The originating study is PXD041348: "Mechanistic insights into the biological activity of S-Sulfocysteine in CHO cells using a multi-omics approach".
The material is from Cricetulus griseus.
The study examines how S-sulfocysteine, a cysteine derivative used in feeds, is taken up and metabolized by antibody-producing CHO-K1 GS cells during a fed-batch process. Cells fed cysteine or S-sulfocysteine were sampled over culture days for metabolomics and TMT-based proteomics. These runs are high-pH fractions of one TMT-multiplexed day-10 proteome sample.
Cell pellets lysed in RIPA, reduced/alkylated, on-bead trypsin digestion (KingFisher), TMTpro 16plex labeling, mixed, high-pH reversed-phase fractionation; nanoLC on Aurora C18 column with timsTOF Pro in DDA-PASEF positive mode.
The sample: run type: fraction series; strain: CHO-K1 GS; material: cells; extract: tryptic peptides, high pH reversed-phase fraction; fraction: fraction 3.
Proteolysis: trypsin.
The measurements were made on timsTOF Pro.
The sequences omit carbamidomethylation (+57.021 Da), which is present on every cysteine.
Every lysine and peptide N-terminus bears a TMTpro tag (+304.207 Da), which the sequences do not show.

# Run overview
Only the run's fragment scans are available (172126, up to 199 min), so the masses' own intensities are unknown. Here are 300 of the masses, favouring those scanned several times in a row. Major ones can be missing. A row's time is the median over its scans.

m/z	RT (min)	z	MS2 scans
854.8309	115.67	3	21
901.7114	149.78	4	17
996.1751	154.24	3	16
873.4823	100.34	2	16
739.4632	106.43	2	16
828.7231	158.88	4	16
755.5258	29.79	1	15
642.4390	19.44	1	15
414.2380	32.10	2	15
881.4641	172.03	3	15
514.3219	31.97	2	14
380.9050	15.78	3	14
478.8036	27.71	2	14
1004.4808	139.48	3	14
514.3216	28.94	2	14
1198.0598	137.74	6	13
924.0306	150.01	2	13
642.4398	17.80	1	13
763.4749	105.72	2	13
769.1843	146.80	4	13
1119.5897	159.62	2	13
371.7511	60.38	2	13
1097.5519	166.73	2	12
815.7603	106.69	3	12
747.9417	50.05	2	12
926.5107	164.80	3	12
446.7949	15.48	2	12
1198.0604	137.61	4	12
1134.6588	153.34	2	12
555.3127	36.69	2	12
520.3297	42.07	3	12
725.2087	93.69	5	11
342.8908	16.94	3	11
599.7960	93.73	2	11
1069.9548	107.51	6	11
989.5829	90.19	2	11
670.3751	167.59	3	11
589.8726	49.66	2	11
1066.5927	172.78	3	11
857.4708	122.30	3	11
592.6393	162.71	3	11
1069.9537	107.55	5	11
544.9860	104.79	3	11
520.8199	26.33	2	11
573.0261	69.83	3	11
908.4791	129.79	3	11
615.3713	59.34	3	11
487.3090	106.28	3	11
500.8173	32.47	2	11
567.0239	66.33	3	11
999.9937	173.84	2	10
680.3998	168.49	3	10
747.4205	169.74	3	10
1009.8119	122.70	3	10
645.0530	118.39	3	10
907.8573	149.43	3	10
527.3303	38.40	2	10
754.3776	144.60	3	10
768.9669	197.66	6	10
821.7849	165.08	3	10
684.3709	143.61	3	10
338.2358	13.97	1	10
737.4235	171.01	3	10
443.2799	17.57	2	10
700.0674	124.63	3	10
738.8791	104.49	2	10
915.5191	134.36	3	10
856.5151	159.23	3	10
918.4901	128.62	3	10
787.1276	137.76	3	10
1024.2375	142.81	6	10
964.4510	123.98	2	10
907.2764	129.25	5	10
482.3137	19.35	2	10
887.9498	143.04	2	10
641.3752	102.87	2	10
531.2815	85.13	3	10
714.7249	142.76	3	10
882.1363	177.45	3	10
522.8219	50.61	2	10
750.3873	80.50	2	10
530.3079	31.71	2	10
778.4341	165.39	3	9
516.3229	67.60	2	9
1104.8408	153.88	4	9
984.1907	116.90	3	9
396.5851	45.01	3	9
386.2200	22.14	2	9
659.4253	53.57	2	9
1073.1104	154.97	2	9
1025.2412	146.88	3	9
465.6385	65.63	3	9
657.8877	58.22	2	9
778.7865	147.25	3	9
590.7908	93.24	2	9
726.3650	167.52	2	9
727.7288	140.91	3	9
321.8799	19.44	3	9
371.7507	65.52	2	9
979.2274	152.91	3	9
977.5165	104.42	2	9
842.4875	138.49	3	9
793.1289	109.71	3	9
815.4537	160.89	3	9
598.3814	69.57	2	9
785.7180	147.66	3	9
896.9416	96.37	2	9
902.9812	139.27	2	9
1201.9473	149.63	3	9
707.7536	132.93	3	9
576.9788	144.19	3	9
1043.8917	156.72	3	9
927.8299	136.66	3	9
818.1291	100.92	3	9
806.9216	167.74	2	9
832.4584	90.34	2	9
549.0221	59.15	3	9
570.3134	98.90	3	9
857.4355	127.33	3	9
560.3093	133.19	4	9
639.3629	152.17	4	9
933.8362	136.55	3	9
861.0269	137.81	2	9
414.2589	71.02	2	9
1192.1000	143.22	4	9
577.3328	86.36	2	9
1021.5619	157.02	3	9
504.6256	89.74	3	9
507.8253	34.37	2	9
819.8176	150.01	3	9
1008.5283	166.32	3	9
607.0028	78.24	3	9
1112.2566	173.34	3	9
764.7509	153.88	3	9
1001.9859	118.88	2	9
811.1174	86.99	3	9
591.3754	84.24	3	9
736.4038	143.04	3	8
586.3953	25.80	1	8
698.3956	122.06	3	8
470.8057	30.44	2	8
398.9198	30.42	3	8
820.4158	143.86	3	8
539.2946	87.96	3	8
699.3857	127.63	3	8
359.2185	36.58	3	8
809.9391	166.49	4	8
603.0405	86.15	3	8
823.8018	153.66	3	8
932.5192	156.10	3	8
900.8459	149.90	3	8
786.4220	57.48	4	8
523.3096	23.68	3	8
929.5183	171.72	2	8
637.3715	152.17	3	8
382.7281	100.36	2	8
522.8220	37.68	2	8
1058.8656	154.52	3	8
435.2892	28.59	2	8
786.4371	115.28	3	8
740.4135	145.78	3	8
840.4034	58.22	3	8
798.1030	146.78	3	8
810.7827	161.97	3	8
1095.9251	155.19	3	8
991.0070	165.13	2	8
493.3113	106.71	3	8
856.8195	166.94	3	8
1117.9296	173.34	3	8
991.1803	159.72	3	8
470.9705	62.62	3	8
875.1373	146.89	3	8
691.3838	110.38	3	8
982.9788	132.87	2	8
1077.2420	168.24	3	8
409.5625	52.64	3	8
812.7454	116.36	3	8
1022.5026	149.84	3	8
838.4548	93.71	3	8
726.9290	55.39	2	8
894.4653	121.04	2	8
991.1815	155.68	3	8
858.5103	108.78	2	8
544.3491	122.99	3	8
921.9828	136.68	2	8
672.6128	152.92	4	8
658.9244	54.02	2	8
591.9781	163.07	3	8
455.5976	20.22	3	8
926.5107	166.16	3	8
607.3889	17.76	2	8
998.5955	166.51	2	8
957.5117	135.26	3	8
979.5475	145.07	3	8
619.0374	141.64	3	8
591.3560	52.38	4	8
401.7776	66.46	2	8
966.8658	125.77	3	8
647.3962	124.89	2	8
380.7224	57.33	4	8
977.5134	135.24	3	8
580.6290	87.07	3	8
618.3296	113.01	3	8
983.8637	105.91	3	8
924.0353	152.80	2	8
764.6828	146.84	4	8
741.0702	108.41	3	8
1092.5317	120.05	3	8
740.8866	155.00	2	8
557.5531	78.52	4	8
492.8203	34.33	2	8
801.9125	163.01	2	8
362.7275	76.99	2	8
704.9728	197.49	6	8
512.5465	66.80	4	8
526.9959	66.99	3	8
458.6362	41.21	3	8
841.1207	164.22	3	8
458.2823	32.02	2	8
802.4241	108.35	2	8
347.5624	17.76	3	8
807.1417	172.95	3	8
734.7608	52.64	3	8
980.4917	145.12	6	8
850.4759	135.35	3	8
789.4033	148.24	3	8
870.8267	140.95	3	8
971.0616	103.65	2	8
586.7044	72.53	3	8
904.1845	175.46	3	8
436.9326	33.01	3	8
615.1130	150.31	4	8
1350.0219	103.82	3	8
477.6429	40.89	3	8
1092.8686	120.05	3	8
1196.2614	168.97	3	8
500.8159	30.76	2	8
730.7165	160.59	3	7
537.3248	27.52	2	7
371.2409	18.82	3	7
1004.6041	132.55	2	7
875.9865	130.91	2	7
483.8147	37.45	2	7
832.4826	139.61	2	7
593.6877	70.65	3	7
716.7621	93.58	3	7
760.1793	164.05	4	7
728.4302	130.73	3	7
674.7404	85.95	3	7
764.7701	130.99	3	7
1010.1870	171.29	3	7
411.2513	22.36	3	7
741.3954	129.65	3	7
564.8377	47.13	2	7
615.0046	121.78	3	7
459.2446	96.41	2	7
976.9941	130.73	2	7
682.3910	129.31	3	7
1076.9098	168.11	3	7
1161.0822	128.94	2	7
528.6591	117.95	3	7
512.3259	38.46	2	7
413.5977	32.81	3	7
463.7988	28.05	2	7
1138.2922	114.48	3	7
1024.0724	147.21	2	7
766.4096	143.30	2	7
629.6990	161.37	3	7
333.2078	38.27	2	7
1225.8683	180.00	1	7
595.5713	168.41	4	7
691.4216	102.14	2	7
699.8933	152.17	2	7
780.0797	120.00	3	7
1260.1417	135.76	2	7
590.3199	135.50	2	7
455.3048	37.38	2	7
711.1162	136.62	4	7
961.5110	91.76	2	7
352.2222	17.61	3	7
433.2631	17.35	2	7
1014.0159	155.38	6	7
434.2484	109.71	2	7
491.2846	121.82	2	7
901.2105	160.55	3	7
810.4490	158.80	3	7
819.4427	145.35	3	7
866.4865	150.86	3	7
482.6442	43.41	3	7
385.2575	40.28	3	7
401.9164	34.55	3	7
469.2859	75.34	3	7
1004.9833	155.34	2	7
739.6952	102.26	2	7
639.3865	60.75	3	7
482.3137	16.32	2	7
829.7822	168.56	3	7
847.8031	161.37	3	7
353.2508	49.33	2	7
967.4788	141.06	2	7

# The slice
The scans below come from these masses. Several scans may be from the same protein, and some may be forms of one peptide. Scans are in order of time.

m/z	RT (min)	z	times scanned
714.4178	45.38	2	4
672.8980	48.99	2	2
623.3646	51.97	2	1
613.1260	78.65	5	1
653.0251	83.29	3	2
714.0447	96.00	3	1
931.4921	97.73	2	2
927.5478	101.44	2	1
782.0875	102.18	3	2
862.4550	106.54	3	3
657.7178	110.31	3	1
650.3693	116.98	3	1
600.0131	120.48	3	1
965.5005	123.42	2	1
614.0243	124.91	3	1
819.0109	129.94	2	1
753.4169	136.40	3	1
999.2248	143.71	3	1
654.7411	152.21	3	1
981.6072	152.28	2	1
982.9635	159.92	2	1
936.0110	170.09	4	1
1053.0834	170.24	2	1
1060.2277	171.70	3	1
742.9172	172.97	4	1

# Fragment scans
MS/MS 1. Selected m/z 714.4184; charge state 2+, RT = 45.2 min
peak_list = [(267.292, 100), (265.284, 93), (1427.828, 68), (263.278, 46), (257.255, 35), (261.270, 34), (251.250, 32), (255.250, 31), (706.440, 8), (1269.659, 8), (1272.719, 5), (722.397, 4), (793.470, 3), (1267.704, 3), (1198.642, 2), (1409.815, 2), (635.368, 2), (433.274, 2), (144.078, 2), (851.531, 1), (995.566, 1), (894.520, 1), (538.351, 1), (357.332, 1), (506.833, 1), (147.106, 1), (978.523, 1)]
What it could be:
* QTTSPASK	high
Source protein: Nucleolar transcription factor 1 (UBF1, Q60459)
Annotated peaks: p 1427.83, y4 706.44, b4 722.40, y5 793.47, b3 635.37, b1 433.27, y7 995.57, y6 894.52, y2 538.35

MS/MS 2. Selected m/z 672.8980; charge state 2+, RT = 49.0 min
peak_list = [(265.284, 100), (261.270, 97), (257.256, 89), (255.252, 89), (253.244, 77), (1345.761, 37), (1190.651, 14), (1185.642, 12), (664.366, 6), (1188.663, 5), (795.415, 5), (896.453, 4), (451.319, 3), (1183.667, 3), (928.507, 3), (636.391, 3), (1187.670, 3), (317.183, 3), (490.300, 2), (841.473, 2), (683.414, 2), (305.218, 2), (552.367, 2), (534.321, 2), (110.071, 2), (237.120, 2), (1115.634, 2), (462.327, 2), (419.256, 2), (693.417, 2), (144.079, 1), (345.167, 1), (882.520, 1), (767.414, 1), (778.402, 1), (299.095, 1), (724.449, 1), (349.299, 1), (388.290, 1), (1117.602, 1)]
What it could be:
* ASASSSVK	high
Source protein: Anillin (Anln, A0A9J7JNQ8)
Annotated peaks: b6 795.42, y1 451.32, b3 534.32, y6 882.52, y4 724.45

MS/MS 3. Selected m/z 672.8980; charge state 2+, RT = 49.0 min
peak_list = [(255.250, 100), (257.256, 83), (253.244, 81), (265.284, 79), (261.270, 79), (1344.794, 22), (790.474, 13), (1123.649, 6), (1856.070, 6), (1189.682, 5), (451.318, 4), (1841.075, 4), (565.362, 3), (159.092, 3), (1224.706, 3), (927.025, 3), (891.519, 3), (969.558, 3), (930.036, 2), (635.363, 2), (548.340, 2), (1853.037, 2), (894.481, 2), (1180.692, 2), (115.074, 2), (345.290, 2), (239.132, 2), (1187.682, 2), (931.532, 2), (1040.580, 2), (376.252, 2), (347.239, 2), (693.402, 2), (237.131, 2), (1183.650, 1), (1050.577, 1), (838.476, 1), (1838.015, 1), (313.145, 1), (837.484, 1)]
What it could be:
* ASRAM(ox)GK	low
* MSGLSNK	very low
Annotated peaks, taking the likeliest candidate: p 1344.79, y1 451.32, y6 969.56, b6 894.48, b1 376.25

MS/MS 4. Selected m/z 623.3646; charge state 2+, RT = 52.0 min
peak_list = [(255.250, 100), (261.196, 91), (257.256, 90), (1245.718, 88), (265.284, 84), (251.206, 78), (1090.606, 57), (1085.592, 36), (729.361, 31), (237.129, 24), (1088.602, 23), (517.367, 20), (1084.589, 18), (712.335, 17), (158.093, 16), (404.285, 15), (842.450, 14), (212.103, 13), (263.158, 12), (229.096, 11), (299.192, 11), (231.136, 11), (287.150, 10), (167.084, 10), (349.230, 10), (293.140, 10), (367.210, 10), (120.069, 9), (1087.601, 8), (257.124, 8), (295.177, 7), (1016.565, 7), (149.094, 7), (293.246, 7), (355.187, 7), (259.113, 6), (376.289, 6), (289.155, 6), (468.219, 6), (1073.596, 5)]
What it could be:
* VIPNQQSR	high
Source protein: 55 kDa erythrocyte membrane protein (Mpp1, G3HV90)
Annotated peaks: p 1245.72, y6 729.36, b2 517.37, y6-NH3 712.34, y1-NH3 158.09, b1 404.29, y7 842.45, a1 376.29

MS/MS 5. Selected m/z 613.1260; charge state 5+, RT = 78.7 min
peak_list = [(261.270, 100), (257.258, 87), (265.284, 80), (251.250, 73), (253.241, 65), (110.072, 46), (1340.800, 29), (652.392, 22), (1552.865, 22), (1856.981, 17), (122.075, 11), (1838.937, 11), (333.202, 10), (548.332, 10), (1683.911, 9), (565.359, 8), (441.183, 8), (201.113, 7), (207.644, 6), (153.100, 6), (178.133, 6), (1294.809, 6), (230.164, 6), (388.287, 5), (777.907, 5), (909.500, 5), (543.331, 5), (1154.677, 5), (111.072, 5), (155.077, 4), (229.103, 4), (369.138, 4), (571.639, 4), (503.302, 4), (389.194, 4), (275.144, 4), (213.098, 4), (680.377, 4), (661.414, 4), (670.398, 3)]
What it could be:
* HTHIDKPDCSGPPMDISNK	high
Source protein: Transmembrane 9 superfamily member (Tm9sf2, A0A8C2L6H7)
Annotated peaks: H immonium 110.07, b6 1340.80, y3 652.39, b8 1552.87, b11 1856.98, b11-H2O 1838.94, y2-NH3 548.33, y2 565.36, b2 543.33, b9+++ 571.64, b3 680.38, IDK internal 661.41

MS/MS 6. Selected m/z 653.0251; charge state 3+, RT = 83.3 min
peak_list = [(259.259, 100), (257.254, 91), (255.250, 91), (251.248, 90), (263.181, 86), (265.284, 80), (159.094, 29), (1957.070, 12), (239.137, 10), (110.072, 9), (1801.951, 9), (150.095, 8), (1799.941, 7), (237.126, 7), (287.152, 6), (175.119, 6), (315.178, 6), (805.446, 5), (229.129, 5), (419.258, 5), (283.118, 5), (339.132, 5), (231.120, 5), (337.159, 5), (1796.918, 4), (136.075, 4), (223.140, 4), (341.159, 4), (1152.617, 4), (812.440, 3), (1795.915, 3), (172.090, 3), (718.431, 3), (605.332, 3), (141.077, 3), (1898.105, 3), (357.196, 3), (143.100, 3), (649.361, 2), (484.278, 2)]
What it could be:
* NWLSADTKEER	high
Source protein: Anillin (Anln, A0A9J7JNQ8)
Annotated peaks: W immonium 159.09, p 1957.07, y1 175.12, b4 805.45, b1 419.26, y7 1152.62, b3 718.43, b2 605.33

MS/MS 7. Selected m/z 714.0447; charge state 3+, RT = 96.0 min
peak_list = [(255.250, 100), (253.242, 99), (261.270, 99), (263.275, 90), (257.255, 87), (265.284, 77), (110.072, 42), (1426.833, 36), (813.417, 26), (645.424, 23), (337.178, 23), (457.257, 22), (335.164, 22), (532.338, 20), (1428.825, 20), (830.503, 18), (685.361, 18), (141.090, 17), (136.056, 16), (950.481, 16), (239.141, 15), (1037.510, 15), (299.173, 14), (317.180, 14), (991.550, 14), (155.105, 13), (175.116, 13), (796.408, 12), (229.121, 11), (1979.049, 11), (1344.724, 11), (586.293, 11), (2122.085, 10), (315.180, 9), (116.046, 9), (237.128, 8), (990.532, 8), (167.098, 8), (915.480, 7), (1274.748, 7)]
What it could be:
* INLANCISHQVEPANR	very high
Source protein: Anillin (Anln, A0A9J7JNQ8)
Annotated peaks: H immonium 110.07, y7 813.42, b3 645.42, b2 532.34, b5 830.50, y6 685.36, y8 950.48, y9 1037.51, NLA internal 299.17, y1 175.12, y5 586.29, b6 990.53

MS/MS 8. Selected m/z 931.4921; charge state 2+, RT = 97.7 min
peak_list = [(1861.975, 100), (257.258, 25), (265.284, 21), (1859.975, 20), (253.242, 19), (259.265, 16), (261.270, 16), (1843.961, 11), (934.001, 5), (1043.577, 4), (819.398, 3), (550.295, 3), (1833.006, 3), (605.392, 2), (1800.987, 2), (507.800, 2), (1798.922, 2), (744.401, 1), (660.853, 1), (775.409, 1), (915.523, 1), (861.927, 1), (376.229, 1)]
What it could be:
* MNPGDGAFYGPK	high
Source protein: threonine--tRNA ligase (Tars3, A0A8C2MPQ3)
Annotated peaks: p 1861.98, y7 1043.58, b5 819.40, b2 550.30, y3 605.39, y5 915.52

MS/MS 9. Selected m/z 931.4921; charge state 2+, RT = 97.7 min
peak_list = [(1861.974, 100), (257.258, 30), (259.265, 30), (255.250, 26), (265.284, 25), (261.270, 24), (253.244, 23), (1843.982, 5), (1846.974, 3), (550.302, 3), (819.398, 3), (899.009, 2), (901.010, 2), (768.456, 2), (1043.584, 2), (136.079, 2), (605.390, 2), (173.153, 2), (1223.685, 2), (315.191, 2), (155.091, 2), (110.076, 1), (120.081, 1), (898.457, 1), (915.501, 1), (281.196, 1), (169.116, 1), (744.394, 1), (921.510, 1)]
The same precursor as scan 8 and at about the same time. The peaks in common include that scan's b2, b5, y3 and y7.
What it could be:
* MNPGDGAFYGPK	high
Source protein: threonine--tRNA ligase (Tars3, A0A8C2MPQ3)
Annotated peaks: p 1861.97, b2 550.30, b5 819.40, y4 768.46, y7 1043.58, y3 605.39, F immonium 120.08

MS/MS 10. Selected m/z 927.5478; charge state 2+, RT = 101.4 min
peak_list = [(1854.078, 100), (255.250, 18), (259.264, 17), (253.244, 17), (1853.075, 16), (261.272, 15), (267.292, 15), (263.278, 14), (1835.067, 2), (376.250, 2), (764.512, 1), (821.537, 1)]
What it could be:
* APSSSAVEGSLLK	high
Source protein: Anillin (Anln, A0A9J7JNQ8)
Annotated peaks: p 1854.08, b1 376.25, y4 764.51, y5 821.54

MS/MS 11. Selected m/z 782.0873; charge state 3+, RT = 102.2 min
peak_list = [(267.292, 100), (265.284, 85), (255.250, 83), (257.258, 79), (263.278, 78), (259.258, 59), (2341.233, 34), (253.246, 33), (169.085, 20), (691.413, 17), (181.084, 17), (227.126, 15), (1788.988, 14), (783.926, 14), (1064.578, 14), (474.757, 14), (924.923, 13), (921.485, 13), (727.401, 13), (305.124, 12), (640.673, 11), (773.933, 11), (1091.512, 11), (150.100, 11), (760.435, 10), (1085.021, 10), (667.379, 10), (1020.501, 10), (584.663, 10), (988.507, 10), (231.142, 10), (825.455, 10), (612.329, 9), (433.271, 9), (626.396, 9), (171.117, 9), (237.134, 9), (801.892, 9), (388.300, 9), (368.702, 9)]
What it could be: not identified

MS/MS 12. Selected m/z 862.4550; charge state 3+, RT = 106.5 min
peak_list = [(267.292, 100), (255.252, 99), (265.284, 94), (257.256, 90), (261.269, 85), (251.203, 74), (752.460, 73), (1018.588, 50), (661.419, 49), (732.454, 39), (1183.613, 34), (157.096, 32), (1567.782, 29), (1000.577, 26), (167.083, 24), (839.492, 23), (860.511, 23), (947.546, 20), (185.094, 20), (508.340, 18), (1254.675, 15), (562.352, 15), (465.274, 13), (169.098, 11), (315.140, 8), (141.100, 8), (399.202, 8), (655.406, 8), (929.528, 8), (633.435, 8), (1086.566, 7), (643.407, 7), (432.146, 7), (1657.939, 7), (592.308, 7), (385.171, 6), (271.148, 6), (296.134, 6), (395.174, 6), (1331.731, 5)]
What it could be:
* VASVAQSAPSEAPSCSPFGK	very high
Source protein: 55 kDa erythrocyte membrane protein (Mpp1, G3HV90)
Annotated peaks: y4 752.46, b8 1018.59, b4 661.42, b5 732.45, y8 1183.61, y12 1567.78, b8-H2O 1000.58, y5 839.49, b6 860.51, b7 947.55, y2 508.34, b3 562.35, y3 655.41, b7-H2O 929.53, y7 1086.57, b4-H2O 643.41, y8++ 592.31, APSE internal 385.17, b11 1331.73

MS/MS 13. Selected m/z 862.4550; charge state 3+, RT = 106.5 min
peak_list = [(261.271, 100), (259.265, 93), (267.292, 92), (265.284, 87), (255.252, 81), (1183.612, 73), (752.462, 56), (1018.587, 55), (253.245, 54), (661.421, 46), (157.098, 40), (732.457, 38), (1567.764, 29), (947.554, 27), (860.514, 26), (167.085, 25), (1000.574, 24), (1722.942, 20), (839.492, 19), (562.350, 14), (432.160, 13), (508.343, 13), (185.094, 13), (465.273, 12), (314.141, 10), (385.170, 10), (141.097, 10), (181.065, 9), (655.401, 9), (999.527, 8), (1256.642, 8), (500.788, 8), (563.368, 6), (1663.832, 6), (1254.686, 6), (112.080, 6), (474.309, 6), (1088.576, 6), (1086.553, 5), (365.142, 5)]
Same precursor as scan 12 and at about the same time. Shared peaks include that scan's b8, y2, y3, y4, y5, y7, y8 and y12.
What it could be:
* VASVAQSAPSEAPSCSPFGK	very high
Source protein: 55 kDa erythrocyte membrane protein (Mpp1, G3HV90)
Annotated peaks: y8 1183.61, y4 752.46, b8 1018.59, b4 661.42, b5 732.46, y12 1567.76, b7 947.55, b6 860.51, b8-H2O 1000.57, y5 839.49, b3 562.35, y2 508.34, APSE internal 385.17, y3 655.40, y6 999.53, y7 1086.55

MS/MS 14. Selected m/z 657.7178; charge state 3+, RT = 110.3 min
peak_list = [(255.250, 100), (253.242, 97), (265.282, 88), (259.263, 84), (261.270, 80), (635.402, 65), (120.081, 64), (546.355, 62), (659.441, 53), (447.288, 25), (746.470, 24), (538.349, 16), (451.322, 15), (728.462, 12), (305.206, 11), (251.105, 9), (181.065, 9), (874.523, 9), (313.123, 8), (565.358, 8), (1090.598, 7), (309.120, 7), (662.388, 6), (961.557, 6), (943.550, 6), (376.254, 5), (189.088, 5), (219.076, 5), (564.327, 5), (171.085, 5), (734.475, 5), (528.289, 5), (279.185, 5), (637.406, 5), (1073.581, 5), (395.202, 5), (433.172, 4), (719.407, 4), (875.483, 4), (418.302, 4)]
What it could be:
* AAVISQSEFVPSK	very high
Source protein: Anillin (Anln, A0A9J7JNQ8)
Annotated peaks: y3 635.40, F immonium 120.08, b3 546.36, b4 659.44, b2 447.29, b5 746.47, y2 538.35, y1 451.32, b5-H2O 728.46, b6 874.52, b8 1090.60, b7 961.56, b7-H2O 943.55, b1 376.25, y4 734.48, b8-NH3 1073.58

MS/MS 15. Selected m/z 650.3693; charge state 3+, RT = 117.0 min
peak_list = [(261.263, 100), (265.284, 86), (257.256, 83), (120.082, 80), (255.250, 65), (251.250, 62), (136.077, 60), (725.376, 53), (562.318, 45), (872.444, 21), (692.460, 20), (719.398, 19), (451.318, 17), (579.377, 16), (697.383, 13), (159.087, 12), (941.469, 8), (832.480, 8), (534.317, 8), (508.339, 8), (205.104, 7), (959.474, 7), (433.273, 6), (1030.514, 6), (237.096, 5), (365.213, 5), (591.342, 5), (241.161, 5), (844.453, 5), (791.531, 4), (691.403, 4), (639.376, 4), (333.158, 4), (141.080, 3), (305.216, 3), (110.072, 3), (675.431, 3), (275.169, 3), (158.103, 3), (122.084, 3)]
What it could be:
* GAEYFSAQVLQK	very high
Source protein: CLIP-associating protein 2 isoform X12 (Clasp2, A0A9J7GUV6)
Annotated peaks: F immonium 120.08, Y immonium 136.08, b4 725.38, b3 562.32, b5 872.44, y3 692.46, y1 451.32, y2 579.38, a4 697.38, b6-H2O 941.47, a3 534.32, b6 959.47, b2 433.27, b7 1030.51, a5 844.45, y4 791.53, whole tag 305.22, y3-NH3 675.43

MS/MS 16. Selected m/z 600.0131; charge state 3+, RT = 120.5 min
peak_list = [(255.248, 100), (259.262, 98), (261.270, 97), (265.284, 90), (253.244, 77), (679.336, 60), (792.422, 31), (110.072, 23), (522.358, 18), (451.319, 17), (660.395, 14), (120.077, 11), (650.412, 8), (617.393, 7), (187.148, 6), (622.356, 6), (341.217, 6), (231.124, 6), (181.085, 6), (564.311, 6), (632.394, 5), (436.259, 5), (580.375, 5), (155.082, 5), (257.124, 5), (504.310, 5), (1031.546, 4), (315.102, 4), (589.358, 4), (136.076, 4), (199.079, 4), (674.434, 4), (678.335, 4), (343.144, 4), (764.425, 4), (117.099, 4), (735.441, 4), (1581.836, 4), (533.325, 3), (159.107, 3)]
What it could be:
* MGADLLGSVQAK	high
Source protein: CLIP-associating protein 2 isoform X12 (Clasp2, A0A9J7GUV6)
Annotated peaks: b4 679.34, b5 792.42, y2 522.36, y1 451.32, y3 650.41, b3 564.31, b1 436.26, b8-H2O 1031.55, a5 764.43

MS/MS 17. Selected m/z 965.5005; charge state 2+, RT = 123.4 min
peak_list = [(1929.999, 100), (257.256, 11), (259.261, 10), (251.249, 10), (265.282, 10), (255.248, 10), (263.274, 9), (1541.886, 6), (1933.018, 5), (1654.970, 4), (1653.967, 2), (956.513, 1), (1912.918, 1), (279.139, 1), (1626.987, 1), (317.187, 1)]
What it could be:
* TVDALTGWVGSSNYR	low
Source protein: CLIP-associating protein 2 isoform X12 (Clasp2, A0A9J7GUV6), if the peptide is right
Annotated peaks: p 1930.00, p-H2O++ 956.51

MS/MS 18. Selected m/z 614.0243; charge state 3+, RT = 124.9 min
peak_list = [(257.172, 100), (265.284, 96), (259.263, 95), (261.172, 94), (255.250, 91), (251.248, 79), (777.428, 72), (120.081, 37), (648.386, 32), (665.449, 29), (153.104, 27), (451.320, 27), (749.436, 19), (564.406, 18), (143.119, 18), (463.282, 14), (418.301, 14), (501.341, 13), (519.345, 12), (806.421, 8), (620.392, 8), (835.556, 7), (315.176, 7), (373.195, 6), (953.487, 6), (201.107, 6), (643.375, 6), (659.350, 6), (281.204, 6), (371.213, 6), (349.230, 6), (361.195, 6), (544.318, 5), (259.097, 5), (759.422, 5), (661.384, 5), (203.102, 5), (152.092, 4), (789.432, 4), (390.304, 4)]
What it could be:
* ITEEPMGITLK	high
Source protein: 55 kDa erythrocyte membrane protein (Mpp1, G3HV90)
Annotated peaks: b4 777.43, b3 648.39, y3 665.45, y1 451.32, a4 749.44, y2 564.41, b1 418.30, b2-H2O 501.34, b2 519.35, a3 620.39, y5 835.56, b4-H2O 759.42, a1 390.30

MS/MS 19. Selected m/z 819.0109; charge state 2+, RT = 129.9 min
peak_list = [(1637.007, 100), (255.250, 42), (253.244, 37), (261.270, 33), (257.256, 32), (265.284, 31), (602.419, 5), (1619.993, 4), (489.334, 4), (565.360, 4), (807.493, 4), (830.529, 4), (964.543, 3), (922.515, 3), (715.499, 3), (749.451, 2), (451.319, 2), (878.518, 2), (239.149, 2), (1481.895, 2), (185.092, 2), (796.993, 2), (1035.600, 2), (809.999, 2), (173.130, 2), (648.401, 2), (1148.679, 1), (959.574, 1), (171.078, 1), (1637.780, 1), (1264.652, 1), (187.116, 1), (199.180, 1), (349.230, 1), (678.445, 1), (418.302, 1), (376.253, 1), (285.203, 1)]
What it could be:
* ALLIDELNK	high
Source protein: Anillin (Anln, A0A9J7JNQ8)
Annotated peaks: p 1637.01, b3 602.42, b2 489.33, y2 565.36, y4 807.49, b5 830.53, y5 922.52, b4 715.50, y1 451.32, y6 1035.60, p-H2O++ 810.00, y7 1148.68, b6 959.57, y3 678.45, b1 376.25

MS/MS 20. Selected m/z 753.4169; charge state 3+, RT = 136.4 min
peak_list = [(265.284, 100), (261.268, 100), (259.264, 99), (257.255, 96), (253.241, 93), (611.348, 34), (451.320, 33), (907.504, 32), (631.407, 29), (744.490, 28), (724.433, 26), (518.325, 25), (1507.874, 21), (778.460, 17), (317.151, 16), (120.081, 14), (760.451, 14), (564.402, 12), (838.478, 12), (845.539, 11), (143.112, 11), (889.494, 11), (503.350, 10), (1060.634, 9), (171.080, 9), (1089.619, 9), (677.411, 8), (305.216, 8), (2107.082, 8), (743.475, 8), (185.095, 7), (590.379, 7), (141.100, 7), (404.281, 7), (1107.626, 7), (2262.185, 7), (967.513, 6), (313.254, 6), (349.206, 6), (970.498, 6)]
What it could be:
* VVSSTELSALENICK	high
Source protein: threonine--tRNA ligase (Tars3, A0A8C2MPQ3)
Annotated peaks: y2 611.35, y1 451.32, b6 907.50, y3 724.43, b5 778.46, b5-H2O 760.45, y4 838.48, b6-H2O 889.49, b2 503.35, b8-H2O 1089.62, b4 677.41, whole tag 305.22, b3 590.38, b1 404.28, b8 1107.63, y5 967.51

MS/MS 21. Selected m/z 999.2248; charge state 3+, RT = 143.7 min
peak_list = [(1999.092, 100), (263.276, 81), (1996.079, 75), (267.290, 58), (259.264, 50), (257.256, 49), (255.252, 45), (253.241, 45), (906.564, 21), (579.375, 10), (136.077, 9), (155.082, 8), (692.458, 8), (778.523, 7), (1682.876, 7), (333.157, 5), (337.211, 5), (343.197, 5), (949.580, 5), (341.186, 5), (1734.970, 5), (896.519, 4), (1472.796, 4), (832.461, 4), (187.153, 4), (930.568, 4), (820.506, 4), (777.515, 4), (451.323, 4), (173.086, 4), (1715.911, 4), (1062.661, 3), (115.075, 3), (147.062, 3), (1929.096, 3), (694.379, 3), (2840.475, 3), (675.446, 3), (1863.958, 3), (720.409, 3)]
What it could be:
* IVFIEPTDQGTQTEALQQLQK	high
Source protein: 55 kDa erythrocyte membrane protein (Mpp1, G3HV90)
Annotated peaks: b5 906.56, y2 579.38, y3 692.46, b4 777.52, b14 1863.96

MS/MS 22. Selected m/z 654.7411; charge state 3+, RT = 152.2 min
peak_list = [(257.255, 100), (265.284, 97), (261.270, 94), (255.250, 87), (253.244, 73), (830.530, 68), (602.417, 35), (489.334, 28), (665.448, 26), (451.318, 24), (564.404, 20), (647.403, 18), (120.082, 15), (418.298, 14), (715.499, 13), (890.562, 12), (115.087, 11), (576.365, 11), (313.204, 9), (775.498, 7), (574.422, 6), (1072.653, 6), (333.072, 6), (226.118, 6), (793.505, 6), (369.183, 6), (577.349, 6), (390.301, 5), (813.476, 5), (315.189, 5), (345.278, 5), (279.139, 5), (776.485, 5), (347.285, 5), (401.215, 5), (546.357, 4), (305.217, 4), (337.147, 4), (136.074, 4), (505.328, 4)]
What it could be:
* IAILDIEPQTLK	very high
Source protein: 55 kDa erythrocyte membrane protein (Mpp1, G3HV90)
Annotated peaks: b5 830.53, b3 602.42, b2 489.33, y3 665.45, y1 451.32, y2 564.40, b1 418.30, b4 715.50, y5 890.56, y4-H2O 775.50, a3 574.42, b7 1072.65, y4 793.51, a1 390.30, y4-NH3 776.49

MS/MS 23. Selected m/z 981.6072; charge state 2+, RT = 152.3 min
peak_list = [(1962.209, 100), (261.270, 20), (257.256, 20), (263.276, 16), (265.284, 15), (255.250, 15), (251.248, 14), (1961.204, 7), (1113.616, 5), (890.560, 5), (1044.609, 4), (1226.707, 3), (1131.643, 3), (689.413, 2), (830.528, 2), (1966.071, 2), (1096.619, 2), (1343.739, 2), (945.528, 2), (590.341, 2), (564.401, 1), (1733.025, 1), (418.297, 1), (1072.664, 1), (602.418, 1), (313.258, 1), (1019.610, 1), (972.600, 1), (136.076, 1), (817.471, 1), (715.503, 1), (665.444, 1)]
The same neutral mass as scan 22, in a different charge state and at about the same time. The peaks in common include scan 22's b1, b3, b4, b5, b7, y2, y3 and y5.
What it could be:
* IAILDIEPQTLK	high
Source protein: 55 kDa erythrocyte membrane protein (Mpp1, G3HV90)
Annotated peaks: p 1962.21, y5 890.56, b5 830.53, y2 564.40, b1 418.30, b7 1072.66, b3 602.42, y6 1019.61, p-H2O++ 972.60, b4 715.50, y3 665.44

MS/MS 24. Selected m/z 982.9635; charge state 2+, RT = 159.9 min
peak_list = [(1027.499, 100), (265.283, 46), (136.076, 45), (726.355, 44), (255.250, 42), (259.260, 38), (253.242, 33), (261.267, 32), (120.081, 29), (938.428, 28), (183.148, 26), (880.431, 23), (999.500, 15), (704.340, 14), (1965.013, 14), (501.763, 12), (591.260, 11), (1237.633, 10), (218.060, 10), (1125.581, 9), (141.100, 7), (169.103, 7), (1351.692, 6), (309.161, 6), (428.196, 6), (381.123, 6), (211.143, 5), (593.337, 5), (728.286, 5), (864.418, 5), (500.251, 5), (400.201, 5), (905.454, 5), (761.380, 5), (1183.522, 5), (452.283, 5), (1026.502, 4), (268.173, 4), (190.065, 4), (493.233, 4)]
What it could be:
* FCNPGFPIGCYITD	moderate
Source protein: Transmembrane 9 superfamily member (Tm9sf2, A0A8C2L6H7), if the peptide is right
Annotated peaks: b6 1027.50, Y immonium 136.08, b3 726.36, F immonium 120.08, y8 938.43, PI-CO internal 183.15, b5 880.43, a6 999.50, PIGCYI internal 704.34, PIGCY internal 591.26, b8 1237.63, GC internal 218.06, PIGC internal 428.20, GCY internal 381.12, PI internal 211.14, y6 728.29, b1 452.28, GC-CO internal 190.07, y4-H2O 493.23

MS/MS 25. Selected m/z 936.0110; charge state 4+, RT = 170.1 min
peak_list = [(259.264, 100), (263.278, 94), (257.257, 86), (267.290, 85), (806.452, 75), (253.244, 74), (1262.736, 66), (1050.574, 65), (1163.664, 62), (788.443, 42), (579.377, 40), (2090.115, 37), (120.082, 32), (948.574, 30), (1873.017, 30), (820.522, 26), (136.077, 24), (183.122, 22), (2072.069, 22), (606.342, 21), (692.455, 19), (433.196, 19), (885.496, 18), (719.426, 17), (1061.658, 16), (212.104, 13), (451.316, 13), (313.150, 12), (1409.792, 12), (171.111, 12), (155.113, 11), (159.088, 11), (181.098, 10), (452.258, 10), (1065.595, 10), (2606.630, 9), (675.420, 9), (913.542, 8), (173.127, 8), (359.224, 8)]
What it could be:
* TAELSPFIVFIEPTDQGTQTEALQQLQK	very high
Source protein: 55 kDa erythrocyte membrane protein (Mpp1, G3HV90)
Annotated peaks: b5 806.45, b9 1262.74, b7 1050.57, b8 1163.66, b5-H2O 788.44, y2 579.38, y16 2090.12, F immonium 120.08, y5 948.57, y4 820.52, y16-H2O 2072.07, b3 606.34, y3 692.46, b6-H2O 885.50, b4 719.43, y6 1061.66, y1 451.32, b10 1409.79

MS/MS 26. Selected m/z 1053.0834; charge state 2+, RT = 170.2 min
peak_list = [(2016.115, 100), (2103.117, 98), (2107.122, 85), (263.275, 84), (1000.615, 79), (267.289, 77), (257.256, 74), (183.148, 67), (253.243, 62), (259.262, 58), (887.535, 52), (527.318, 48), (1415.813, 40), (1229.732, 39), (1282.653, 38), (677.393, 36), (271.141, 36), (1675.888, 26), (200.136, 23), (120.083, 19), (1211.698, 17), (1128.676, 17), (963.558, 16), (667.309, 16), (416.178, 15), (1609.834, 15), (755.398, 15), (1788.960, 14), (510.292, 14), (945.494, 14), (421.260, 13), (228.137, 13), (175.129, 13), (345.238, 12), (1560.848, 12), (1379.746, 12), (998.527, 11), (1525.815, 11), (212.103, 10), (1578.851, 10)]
What it could be:
* VLCPIIQTADYPINLA	very high
Source protein: CLIP-associating protein 2 isoform X12 (Clasp2, A0A9J7GUV6)
Annotated peaks: b15 2016.12, b6 1000.62, b5 887.54, y5 527.32, b8 1229.73, b3 677.39, b12 1675.89, b8-H2O 1211.70, b7 1128.68, QTAD internal 416.18, b13 1788.96, y5-NH3 510.29, b11-H2O 1560.85, b11 1578.85

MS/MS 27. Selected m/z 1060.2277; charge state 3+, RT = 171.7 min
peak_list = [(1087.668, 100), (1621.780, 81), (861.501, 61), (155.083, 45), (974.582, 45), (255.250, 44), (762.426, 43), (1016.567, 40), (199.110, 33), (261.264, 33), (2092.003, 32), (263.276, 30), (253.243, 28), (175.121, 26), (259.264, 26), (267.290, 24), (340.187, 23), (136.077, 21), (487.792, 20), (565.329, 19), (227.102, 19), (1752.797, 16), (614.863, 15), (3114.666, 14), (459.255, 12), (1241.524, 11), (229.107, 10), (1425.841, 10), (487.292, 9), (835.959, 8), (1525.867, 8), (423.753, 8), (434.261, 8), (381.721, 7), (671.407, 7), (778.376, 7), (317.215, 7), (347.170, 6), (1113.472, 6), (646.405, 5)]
What it could be:
* ETLNVLLPEIMPGLIQGYDNSESSVR	high
Source protein: CLIP-associating protein 2 isoform X12 (Clasp2, A0A9J7GUV6)
Annotated peaks: b7 1087.67, y15 1621.78, b5 861.50, PG internal 155.08, b6 974.58, b4 762.43, y19 2092.00, y1 175.12, LPE internal 340.19, Y immonium 136.08, PE internal 227.10, y16 1752.80, y11 1241.52, b1 434.26, y7 778.38, y10 1113.47

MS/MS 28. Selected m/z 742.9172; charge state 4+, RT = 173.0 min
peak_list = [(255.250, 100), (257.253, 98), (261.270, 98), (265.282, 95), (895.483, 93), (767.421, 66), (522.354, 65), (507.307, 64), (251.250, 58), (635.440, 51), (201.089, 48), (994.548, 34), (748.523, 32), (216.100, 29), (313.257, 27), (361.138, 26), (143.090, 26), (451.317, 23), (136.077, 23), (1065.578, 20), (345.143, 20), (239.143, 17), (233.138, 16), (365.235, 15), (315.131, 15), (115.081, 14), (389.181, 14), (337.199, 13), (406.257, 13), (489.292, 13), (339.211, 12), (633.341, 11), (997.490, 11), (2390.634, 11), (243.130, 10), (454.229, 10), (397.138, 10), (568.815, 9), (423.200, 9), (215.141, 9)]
What it could be:
* TTPYQVAAEISQELAENAIIAK	high
Source protein: threonine--tRNA ligase (Tars3, A0A8C2MPQ3)
Annotated peaks: b5 895.48, b4 767.42, y2 522.35, b2 507.31, y3 635.44, b6 994.55, y4 748.52, y1 451.32, Y immonium 136.08, b7 1065.58, AEN internal 315.13, PYQ internal 389.18, b1 406.26, b2-H2O 489.29

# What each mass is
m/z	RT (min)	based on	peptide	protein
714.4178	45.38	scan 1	QTTSPASK	UBF1
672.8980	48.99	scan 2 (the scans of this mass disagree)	ASASSSVK	Anln
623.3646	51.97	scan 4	VIPNQQSR	Mpp1
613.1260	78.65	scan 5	HTHIDKPDCSGPPMDISNK	Tm9sf2
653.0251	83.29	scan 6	NWLSADTKEER	Anln
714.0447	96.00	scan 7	INLANCISHQVEPANR	Anln
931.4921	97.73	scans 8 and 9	MNPGDGAFYGPK	Tars3
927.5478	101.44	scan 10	APSSSAVEGSLLK	Anln
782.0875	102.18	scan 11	not assigned	-
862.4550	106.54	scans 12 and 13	VASVAQSAPSEAPSCSPFGK	Mpp1
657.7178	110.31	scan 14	AAVISQSEFVPSK	Anln
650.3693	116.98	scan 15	GAEYFSAQVLQK	Clasp2
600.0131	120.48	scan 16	MGADLLGSVQAK	Clasp2
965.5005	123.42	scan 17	TVDALTGWVGSSNYR (uncertain)	Clasp2, if the peptide is right
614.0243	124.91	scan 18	ITEEPMGITLK	Mpp1
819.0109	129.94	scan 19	ALLIDELNK	Anln
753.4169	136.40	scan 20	VVSSTELSALENICK	Tars3
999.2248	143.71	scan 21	IVFIEPTDQGTQTEALQQLQK	Mpp1
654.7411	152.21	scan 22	IAILDIEPQTLK	Mpp1
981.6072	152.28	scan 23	IAILDIEPQTLK	Mpp1
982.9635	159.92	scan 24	FCNPGFPIGCYITD (uncertain)	Tm9sf2, if the peptide is right
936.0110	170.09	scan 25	TAELSPFIVFIEPTDQGTQTEALQQLQK	Mpp1
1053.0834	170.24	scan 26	VLCPIIQTADYPINLA	Clasp2
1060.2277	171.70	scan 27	ETLNVLLPEIMPGLIQGYDNSESSVR	Clasp2
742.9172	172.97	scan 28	TTPYQVAAEISQELAENAIIAK	Tars3

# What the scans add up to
- Scans 2, 6, 7, 10, 14 and 19: 6 peptides of Anillin (Anln, A0A9J7JNQ8). These scans cover residues 271-291, 766-774, 786-798, 1047-1062 and 1100-1110 of its 1139 residues.
- Scans 4, 12, 13, 18, 21, 22, 23 and 25: 6 peptides of 55 kDa erythrocyte membrane protein (Mpp1, G3HV90). These scans cover residues 77-87, 148-155, 228-247, 375-386 and 390-417 of its 466 residues.
- Scans 8, 9, 20 and 28: 3 peptides of threonine--tRNA ligase (Tars3, A0A8C2MPQ3). These scans cover residues 168-189, 261-275 and 600-611 of its 791 residues.
- Scans 15, 16, 26 and 27: 4 peptides of CLIP-associating protein 2 isoform X12 (Clasp2, A0A9J7GUV6). These scans cover residues 5-16, 963-974, 1416-1431 and 1446-1471 of its 1528 residues. Scan 17 may belong here too.